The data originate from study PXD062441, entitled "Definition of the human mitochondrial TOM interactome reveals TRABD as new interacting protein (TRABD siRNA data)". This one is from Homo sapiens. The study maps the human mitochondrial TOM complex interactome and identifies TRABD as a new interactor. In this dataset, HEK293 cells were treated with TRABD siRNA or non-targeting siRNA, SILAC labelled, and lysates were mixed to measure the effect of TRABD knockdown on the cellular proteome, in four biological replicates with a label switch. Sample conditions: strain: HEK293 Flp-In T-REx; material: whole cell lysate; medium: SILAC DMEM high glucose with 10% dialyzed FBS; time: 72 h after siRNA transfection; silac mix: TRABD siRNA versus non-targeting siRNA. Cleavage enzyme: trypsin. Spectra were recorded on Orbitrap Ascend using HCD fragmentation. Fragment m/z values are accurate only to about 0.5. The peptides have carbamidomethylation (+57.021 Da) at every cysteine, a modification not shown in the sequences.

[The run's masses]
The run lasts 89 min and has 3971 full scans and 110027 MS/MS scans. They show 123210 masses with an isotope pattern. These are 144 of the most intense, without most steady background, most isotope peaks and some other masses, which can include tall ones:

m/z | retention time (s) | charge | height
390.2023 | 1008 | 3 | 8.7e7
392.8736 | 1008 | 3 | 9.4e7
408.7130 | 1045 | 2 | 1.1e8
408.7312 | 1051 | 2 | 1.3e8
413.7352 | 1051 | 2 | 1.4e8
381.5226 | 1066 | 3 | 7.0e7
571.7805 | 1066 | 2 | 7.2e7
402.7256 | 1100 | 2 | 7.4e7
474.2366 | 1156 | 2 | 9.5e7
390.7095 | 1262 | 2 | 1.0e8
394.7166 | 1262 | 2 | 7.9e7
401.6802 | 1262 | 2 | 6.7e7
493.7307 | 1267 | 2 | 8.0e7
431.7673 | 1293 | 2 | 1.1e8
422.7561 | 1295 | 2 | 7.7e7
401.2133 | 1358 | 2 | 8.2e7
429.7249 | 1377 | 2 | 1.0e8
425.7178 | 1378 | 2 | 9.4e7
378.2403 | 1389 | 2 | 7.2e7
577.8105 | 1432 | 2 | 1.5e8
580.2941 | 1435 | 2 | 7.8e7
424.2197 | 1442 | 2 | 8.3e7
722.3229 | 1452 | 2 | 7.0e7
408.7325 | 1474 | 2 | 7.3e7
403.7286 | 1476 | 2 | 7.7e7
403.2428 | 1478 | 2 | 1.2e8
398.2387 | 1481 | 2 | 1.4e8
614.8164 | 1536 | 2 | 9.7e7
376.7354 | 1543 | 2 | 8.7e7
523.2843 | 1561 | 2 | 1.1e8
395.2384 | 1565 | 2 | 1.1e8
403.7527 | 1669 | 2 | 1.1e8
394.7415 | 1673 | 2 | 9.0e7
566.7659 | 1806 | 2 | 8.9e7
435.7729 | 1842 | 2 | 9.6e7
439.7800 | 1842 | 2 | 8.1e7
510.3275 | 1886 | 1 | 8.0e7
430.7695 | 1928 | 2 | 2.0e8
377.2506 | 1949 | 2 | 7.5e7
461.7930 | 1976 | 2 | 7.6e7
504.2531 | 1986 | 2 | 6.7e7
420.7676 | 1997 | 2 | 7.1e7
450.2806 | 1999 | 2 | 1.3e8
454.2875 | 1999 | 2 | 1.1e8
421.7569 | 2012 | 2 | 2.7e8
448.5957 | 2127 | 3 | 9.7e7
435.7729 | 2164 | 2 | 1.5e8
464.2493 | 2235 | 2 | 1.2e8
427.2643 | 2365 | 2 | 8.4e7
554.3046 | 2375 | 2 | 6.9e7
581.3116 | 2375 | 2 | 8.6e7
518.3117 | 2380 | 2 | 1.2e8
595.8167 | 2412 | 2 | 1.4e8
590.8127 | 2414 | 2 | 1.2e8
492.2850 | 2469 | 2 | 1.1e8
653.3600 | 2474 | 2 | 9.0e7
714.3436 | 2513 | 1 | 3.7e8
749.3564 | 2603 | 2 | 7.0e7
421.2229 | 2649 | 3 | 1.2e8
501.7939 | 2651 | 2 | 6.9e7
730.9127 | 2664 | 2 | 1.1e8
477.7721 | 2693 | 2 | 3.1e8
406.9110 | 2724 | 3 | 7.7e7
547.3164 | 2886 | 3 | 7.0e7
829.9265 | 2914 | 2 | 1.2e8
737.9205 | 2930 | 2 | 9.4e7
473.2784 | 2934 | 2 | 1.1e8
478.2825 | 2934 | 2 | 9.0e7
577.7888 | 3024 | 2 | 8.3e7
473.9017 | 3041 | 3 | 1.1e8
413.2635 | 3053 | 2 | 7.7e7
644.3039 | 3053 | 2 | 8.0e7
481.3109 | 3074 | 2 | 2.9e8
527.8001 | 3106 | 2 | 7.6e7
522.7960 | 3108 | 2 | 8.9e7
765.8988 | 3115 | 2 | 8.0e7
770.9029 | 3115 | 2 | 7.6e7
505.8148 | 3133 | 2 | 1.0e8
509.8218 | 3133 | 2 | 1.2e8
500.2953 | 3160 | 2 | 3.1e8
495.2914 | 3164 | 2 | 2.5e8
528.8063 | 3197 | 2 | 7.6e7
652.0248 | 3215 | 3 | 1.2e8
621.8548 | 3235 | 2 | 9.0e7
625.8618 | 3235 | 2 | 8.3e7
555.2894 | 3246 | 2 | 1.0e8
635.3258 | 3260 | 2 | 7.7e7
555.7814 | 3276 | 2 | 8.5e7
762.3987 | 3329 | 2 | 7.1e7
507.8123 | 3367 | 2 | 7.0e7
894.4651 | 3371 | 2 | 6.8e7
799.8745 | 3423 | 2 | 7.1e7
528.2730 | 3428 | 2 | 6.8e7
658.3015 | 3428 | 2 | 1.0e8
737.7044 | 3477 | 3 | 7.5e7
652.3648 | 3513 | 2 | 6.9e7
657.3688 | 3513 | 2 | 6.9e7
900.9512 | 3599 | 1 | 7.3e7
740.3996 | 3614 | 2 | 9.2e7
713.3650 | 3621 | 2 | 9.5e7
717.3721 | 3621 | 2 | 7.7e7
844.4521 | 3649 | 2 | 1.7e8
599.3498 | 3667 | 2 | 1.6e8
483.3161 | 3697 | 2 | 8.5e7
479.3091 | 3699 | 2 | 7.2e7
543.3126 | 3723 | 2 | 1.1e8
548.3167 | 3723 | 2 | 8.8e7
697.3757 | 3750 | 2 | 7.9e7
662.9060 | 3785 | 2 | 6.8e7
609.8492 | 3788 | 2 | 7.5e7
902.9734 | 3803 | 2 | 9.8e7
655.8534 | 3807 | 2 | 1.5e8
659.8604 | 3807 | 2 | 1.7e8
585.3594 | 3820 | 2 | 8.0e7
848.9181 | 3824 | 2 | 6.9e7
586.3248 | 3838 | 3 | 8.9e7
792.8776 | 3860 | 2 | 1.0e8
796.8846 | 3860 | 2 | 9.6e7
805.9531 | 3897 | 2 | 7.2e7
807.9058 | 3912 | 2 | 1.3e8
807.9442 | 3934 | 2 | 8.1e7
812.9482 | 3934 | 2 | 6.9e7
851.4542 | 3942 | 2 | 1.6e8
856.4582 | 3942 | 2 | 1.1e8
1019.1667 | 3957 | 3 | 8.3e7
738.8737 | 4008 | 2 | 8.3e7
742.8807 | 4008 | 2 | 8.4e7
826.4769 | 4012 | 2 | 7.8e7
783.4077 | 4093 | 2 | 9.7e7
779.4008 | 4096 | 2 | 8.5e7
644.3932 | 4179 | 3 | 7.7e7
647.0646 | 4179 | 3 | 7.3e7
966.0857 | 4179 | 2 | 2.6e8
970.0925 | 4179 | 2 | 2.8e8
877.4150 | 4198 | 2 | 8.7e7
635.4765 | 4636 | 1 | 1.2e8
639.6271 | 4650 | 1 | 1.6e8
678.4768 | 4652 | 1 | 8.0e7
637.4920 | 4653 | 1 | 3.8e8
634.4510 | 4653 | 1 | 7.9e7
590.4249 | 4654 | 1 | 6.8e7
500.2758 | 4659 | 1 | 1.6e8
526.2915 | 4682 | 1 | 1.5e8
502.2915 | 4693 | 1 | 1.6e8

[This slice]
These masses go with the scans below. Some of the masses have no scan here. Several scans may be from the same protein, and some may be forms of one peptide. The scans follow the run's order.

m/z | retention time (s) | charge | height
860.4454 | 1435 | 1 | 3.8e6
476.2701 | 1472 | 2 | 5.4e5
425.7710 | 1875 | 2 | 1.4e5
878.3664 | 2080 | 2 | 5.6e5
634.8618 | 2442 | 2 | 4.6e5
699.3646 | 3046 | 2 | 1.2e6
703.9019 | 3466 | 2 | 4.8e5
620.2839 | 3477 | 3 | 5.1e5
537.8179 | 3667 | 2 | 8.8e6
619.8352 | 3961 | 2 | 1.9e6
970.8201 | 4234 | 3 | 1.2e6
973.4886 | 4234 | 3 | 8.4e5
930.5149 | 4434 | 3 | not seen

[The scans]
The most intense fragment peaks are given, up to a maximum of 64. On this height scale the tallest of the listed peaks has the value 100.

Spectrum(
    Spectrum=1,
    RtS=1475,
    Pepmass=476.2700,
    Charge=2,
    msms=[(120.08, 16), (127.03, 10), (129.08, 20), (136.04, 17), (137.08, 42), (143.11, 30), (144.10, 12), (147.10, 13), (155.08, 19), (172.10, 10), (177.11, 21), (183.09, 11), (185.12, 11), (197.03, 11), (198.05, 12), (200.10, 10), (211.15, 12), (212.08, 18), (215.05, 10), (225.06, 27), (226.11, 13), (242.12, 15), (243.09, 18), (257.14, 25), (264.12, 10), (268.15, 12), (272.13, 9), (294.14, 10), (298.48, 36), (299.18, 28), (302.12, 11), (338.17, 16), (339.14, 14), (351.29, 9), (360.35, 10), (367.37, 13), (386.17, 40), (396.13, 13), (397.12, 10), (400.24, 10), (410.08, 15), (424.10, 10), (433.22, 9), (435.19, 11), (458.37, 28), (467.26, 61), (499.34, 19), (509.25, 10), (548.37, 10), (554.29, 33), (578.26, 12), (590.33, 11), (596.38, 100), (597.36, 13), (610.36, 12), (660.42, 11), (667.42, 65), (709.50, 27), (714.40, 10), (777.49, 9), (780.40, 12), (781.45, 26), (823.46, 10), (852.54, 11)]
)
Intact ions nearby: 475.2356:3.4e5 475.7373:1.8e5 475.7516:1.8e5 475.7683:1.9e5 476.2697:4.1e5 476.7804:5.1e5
Marked peaks:
  137.08 y1-18
  155.08 y1
  212.08 y2
  215.05 a2
  225.06 b2-18
  243.09 b2
  298.48 y6^2
  299.18 y3
  338.17 b3-18
  386.17 y4
  435.19 b4-18
  467.26 parent-18^2
  499.34 y5
  596.38 y6
  597.36 y6 M+1
  709.50 y7
  780.40 b8-17
  823.46 y8
Ranked matches:
#1 QNLPLSSGK[+8.0142] [very high, 99%]

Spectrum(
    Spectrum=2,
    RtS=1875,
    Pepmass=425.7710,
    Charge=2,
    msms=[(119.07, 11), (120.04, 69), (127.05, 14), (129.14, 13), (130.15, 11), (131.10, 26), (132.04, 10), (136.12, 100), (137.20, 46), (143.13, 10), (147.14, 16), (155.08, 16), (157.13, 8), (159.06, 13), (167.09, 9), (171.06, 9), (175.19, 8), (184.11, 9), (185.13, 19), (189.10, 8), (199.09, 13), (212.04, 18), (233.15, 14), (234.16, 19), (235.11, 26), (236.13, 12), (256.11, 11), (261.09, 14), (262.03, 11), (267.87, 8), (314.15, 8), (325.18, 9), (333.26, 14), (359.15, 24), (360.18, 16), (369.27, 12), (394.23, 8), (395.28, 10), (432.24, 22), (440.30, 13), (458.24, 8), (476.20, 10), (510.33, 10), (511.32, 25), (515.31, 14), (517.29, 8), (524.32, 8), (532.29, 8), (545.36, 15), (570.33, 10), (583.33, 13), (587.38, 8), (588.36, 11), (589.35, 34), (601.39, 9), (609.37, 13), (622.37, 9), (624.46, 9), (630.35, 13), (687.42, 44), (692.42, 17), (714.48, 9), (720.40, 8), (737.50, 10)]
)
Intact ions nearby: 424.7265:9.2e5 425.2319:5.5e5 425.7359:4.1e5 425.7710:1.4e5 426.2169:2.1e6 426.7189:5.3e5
Marked peaks:
  120.04 imm. F
  155.08 y1
  233.15 b2-17
  325.18 y3
  369.27 a3
  583.33 b5
  601.39 y5
  714.48 y6
Ranked matches:
#1 K[+8.0142]LFEGLK[+8.0142] [moderate, 70%]
#2 LGRLVHR [very low, 5%]
Another sequence also explains some of the peaks.

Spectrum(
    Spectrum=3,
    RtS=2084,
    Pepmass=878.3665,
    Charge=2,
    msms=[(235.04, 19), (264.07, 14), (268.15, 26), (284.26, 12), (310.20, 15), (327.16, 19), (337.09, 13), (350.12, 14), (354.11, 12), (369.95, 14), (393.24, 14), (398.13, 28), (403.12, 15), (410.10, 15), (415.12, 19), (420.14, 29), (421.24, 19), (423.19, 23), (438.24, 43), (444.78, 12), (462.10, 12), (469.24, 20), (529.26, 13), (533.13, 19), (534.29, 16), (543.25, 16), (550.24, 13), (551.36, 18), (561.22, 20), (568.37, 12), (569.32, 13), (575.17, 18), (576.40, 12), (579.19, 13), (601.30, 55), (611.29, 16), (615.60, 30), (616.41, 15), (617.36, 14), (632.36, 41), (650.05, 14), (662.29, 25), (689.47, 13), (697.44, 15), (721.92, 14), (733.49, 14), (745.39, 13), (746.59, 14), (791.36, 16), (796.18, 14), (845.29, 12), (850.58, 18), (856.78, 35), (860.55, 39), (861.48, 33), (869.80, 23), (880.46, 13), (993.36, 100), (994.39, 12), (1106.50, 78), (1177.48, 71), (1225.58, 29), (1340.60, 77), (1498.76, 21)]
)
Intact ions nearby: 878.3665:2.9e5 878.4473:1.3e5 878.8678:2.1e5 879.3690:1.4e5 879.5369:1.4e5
Marked peaks:
  284.26 y2
  398.13 b5-18 or y3-17
  415.12 y3
  561.22 b6-18
  575.17 y4
  579.19 b6
  632.36 b7-18
  662.29 y5
  745.39 b8-18
  791.36 y6
  993.36 y8
  994.39 y8 M+1
  1106.50 y9
  1177.48 y10
  1340.60 y11
  1498.76 y13
Ranked matches:
#1 AGEGTYALDSESCMEK[+8.0142] [very high, 99%]

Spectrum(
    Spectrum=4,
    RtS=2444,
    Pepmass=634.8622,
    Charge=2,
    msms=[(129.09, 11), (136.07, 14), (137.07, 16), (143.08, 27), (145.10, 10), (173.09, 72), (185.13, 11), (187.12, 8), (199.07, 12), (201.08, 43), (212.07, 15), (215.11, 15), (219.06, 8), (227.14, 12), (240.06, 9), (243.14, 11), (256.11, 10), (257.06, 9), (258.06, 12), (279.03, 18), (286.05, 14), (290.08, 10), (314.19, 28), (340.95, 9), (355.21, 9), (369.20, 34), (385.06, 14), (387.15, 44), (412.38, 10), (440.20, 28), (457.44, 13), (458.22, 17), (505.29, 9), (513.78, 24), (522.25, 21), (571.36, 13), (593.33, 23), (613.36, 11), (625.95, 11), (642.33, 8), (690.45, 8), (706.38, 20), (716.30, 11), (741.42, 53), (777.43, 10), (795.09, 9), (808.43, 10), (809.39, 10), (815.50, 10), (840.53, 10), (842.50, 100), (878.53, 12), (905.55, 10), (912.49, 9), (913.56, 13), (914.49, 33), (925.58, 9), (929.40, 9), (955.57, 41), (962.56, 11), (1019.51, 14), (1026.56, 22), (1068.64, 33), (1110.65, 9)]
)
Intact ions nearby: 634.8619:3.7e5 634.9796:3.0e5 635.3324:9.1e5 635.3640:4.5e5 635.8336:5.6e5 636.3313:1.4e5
Marked peaks:
  173.09 a2
  185.13 y1
  201.08 b2
  314.19 b3
  355.21 y3
  412.38 y4
  613.36 y6
  625.95 parent-18^2
  741.42 y8
  840.53 b9-17
  842.50 y9
  914.49 b10
  955.57 y10
  1068.64 y11
Ranked matches:
#1 TVLITGANSGLGR[+10.0083] [very high, 99%]

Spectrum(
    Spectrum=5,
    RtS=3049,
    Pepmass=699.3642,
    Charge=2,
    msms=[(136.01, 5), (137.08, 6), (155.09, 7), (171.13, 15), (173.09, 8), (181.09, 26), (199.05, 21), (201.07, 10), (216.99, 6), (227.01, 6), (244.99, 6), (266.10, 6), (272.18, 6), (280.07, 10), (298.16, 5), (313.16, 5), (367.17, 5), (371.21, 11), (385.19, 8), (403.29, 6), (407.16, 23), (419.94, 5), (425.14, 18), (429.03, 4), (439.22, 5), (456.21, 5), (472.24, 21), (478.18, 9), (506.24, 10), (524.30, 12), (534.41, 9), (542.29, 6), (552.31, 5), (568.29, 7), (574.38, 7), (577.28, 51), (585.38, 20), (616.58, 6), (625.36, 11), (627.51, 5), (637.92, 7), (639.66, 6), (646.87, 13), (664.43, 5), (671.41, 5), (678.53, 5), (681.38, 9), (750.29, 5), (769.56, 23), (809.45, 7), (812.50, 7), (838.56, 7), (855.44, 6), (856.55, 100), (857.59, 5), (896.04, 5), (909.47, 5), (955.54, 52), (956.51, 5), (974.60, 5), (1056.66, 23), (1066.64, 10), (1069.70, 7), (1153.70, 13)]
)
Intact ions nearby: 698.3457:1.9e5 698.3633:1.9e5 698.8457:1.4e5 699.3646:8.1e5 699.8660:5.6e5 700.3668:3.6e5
Marked peaks:
  137.08 y1-18
  155.09 y1
  227.01 b2-18
  244.99 b2
  266.10 y2-18
  371.21 y3
  385.19 y7^2
  425.14 b4-18
  472.24 y4
  478.18 y9^2
  524.30 b5-18
  542.29 b5
  577.28 y11^2
  585.38 y5
  681.38 y6-17
  769.56 y7
  838.56 y8-18
  856.55 y8
  857.59 y8 M+1
  955.54 y9
  956.51 y9 M+1
  1056.66 y10
  1153.70 y11
Ranked matches:
#1 EDPTVSALLTSEK[+8.0142] [very high, 99%]

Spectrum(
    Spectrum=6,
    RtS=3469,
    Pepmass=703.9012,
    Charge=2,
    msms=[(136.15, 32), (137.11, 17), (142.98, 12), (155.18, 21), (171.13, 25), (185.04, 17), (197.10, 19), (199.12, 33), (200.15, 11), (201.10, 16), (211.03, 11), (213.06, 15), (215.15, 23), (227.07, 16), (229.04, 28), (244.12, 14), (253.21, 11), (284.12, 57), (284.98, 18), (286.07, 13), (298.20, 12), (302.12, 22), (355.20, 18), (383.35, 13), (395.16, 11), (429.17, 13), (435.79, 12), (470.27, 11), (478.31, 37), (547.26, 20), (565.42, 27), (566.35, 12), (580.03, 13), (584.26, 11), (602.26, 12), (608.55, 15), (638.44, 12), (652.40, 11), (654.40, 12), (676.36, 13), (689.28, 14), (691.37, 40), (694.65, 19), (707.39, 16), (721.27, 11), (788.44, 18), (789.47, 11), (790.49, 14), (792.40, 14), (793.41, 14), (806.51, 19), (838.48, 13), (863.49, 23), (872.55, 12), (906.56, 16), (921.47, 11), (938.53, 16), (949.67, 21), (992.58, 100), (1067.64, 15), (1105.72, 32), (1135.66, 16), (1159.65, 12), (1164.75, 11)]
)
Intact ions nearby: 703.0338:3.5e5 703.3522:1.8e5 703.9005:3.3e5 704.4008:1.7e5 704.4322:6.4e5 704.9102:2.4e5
Marked peaks:
  155.18 y1
  171.13 b2-18
  284.12 b3-18
  302.12 b3
  478.31 y4
  691.37 y6
  806.51 y7
  992.58 y9
  1105.72 y10
Ranked matches:
#1 STLIGEDVNPLIK[+8.0142] [very high, 99%]

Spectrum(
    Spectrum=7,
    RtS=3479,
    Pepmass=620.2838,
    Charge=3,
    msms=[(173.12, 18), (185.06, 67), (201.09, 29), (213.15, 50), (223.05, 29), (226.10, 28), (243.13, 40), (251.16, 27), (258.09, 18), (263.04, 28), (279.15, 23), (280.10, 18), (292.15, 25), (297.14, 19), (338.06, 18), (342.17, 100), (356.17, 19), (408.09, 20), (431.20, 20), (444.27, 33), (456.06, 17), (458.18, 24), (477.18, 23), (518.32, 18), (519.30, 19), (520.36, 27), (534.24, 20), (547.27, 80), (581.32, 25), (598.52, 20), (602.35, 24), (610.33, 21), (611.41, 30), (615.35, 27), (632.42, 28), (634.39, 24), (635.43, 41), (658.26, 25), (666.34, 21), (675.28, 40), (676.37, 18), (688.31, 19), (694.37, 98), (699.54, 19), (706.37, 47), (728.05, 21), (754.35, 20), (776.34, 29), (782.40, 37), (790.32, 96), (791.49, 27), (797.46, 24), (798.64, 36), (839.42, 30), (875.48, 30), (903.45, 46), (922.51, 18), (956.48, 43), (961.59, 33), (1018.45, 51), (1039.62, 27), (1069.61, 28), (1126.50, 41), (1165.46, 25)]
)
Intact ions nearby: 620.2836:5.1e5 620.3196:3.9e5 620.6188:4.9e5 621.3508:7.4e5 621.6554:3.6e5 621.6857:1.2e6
Marked peaks:
  185.06 y1
  251.16 b2
  458.18 b5-18
  519.30 a6
  547.27 y4 or b6
  658.26 y5-17
  675.28 y5
  694.37 b7
  728.05 y12^2 or b13-18^2
  790.32 y6
  791.49 y6 M+1
  903.45 y7
  956.48 b9
  1018.45 y8
  1069.61 b10
  1165.46 y9
Ranked matches:
#1 HIPGAAFFDIDQCSDR[+10.0083] [very high, 99%]

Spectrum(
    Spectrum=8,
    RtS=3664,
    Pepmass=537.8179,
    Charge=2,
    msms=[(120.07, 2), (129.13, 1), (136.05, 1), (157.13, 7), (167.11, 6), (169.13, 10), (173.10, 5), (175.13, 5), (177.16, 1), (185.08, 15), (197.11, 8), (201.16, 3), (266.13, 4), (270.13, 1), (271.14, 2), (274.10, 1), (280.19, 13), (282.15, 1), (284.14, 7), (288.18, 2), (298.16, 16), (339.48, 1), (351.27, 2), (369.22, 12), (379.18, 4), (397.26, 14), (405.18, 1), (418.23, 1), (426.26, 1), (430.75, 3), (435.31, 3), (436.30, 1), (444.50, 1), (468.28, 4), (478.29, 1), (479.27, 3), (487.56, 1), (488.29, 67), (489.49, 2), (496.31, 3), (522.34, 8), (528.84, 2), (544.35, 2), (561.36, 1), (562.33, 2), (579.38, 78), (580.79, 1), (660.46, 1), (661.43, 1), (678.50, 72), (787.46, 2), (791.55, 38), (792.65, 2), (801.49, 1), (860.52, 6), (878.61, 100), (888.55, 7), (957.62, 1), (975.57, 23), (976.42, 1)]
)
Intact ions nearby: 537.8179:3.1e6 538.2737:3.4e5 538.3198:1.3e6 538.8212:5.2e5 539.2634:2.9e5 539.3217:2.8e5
Marked peaks:
  120.07 imm. F
  157.13 y1-18
  169.13 a2
  175.13 y1
  197.11 b2
  266.13 b3-18
  284.14 b3
  369.22 a4
  379.18 b4-18
  397.26 b4
  430.75 y8-18^2
  435.31 y3
  436.30 y3 M+1
  468.28 a5
  488.29 y9^2
  496.31 b5
  522.34 y4
  579.38 y5
  678.50 y6
  791.55 y7
  792.65 y7 M+1
  860.52 y8-18
  878.61 y8
  975.57 y9
  976.42 y9 M+1
Ranked matches:
#1 VPSLVGSFIR [very high, 99%]

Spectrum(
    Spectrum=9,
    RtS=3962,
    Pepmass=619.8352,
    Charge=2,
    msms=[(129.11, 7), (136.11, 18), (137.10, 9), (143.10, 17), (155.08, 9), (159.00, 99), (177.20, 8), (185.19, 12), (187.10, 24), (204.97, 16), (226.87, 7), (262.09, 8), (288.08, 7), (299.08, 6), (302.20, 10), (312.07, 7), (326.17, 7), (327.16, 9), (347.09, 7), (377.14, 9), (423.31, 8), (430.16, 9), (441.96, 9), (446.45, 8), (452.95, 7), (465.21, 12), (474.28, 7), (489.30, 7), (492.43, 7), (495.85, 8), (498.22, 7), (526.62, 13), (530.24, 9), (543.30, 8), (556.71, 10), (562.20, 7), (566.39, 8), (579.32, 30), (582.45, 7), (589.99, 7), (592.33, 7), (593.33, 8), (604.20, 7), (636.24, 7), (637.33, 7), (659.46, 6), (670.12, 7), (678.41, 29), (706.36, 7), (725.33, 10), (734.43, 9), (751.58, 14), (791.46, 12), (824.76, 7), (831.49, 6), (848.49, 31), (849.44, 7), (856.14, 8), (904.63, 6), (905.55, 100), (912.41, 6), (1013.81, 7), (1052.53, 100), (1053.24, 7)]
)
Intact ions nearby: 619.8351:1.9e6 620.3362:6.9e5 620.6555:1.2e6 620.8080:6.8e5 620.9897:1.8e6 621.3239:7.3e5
Marked peaks:
  136.11 imm. Y
  155.08 y1
  159.00 a2
  187.10 b2
  302.20 y2
  430.16 b5-18
  465.21 y3
  543.30 b6-18
  562.20 y4-17
  579.32 y4
  678.41 y5
  791.46 y6
  831.49 y7-17
  848.49 y7
  849.44 y7 M+1
  905.55 y8
  1052.53 y9
Ranked matches:
#1 SVFGGLVNYFK[+8.0142] [very high, 99%]

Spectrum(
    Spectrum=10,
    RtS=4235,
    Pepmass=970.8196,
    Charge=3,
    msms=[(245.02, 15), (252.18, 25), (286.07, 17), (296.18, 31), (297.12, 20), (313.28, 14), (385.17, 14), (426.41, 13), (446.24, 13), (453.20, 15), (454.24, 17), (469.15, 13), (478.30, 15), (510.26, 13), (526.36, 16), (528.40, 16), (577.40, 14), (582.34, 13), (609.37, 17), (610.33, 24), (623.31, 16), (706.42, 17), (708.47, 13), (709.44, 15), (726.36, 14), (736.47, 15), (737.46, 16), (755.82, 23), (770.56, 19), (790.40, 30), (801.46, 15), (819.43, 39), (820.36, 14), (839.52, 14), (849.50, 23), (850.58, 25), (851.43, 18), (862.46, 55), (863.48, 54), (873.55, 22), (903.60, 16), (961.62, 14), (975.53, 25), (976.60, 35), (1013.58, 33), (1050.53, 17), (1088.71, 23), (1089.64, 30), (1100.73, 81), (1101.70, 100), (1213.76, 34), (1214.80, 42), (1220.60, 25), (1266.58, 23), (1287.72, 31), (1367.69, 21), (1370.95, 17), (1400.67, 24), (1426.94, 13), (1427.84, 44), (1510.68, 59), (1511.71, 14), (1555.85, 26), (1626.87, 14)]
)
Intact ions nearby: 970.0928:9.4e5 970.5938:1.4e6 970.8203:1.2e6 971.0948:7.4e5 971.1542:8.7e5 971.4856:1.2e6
Marked peaks:
  286.07 b3
  446.24 y4
  706.42 b7
  755.82 y13^2
  790.40 y7
  801.46 b8-18
  819.43 b8
  820.36 b8 M+1
  873.55 b17^2
  903.60 y8
  1050.53 y9
  1266.58 y11
  1287.72 b13
  1400.67 b14
  1510.68 y13
  1511.71 y13 M+1
Ranked matches:
#1 DGIEPGHIPGTVNIPFTDFLSQEGLEK [high, 90%]

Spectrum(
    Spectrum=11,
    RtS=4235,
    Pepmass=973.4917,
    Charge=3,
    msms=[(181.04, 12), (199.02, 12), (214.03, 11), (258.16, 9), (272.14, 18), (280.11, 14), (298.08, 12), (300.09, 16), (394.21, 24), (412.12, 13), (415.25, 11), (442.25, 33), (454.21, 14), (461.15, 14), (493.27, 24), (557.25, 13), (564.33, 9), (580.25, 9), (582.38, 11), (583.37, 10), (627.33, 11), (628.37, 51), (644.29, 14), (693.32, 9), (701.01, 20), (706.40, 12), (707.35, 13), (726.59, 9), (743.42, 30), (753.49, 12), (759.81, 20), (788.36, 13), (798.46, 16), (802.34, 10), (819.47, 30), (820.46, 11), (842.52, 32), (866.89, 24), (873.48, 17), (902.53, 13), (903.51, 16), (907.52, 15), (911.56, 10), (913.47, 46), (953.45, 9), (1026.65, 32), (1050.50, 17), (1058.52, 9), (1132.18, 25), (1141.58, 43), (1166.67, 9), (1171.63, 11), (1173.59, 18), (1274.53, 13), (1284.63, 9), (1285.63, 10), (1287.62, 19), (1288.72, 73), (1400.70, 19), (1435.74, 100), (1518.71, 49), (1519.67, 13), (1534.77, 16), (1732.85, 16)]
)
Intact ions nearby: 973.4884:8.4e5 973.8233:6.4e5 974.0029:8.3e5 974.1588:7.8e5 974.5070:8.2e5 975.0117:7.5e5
Relative to scan 10, this peptide measures about 8.02 Da heavier. The peaks in common include that scan's b7, b8, b13 and b14. Shifted by that mass: scan 10's y4 to 454.21, y7 to 798.46, y8 to 911.56, y9 to 1058.52, y11 to 1274.53.
Marked peaks:
  258.16 a3
  415.25 b4
  454.21 y4
  644.29 b13^2
  693.32 y6-18
  701.01 b14^2
  706.40 b7
  759.81 y13^2
  798.46 y7
  819.47 b8
  820.46 b8 M+1
  873.48 y15^2 or b17^2
  911.56 y8
  1050.50 y19^2
  1058.52 y9
  1166.67 y21-18^2
  1173.59 y10 or b12
  1274.53 y11
  1287.62 b13
  1400.70 b14
  1518.71 y13
  1519.67 y13 M+1
Ranked matches:
#1 DGIEPGHIPGTVNIPFTDFLSQEGLEK[+8.0142] [very high, 99%]

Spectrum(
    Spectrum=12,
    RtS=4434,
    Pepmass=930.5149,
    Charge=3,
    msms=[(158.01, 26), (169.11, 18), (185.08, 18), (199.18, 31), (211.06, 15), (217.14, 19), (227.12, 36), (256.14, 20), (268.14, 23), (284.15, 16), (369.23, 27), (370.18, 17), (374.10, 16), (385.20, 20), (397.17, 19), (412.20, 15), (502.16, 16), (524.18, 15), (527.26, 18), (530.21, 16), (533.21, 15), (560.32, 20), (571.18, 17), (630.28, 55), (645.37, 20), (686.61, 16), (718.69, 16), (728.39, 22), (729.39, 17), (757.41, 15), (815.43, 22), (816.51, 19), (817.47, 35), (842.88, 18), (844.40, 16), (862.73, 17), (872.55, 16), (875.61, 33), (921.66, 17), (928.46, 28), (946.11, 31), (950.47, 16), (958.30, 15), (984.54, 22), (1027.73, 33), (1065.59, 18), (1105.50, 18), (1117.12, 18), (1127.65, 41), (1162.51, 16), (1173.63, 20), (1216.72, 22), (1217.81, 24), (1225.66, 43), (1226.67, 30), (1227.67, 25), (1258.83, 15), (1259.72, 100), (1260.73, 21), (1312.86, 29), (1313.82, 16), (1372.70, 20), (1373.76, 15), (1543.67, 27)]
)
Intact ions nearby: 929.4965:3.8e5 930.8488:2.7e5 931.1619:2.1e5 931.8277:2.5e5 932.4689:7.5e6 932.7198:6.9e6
Marked peaks:
  199.18 a2
  227.12 b2
  284.15 y2
  385.20 y3
  533.21 y9^2
  630.28 y11^2
  645.37 b12^2
  728.39 y6
  815.43 y7
  817.47 y22^3
  872.55 y16^2
  928.46 y8
  946.11 y17^2
  1027.73 y18^2
  1065.59 y9
  1127.65 y20^2
  1162.51 y10
  1216.72 y22-18^2
  1225.66 y22^2
  1259.72 y11
  1260.73 y11 M+1
  1372.70 y12
  1373.76 y12 M+1
Ranked matches:
#1 LLLPVAEYFSGVQLPPHLSPFVTEK[+8.0142] [very high, 99%]

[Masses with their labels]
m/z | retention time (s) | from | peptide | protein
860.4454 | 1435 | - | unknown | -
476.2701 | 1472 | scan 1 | QNLPLSSGK[+8.0142] | MPST
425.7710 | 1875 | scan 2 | K[+8.0142]LFEGLK[+8.0142] (uncertain) | PES1 (or a close relative), if the peptide is right
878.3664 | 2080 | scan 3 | AGEGTYALDSESCMEK[+8.0142] | PES1
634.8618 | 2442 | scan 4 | TVLITGANSGLGR[+10.0083] | RDH14
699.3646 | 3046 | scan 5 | EDPTVSALLTSEK[+8.0142] | GSTO1
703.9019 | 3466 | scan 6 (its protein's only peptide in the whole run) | STLIGEDVNPLIK[+8.0142] | MSH3 (rests on one peptide)
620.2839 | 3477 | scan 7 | HIPGAAFFDIDQCSDR[+10.0083] | MPST
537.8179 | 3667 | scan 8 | VPSLVGSFIR | GSTO1
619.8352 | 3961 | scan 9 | SVFGGLVNYFK[+8.0142] | SNAP29
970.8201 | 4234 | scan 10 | DGIEPGHIPGTVNIPFTDFLSQEGLEK | MPST
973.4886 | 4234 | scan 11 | DGIEPGHIPGTVNIPFTDFLSQEGLEK[+8.0142] | MPST
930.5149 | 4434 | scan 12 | LLLPVAEYFSGVQLPPHLSPFVTEK[+8.0142] | PES1

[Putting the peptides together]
- Scans 1, 7, 10 and 11: 3 peptides of 3-mercaptopyruvate sulfurtransferase (MPST, P25325). These scans cover residues 53-68, 138-146 and 198-224 of its 297 residues.
- Scans 3 and 12: 2 peptides of Pescadillo homolog (PES1, O00541). These scans cover residues 260-275 and 406-430 of its 588 residues. Scan 2 may belong here too.
- Scans 5 and 8: 2 peptides of Glutathione S-transferase omega-1 (GSTO1, P78417). These scans cover residues 123-132 and 208-220 of its 241 residues.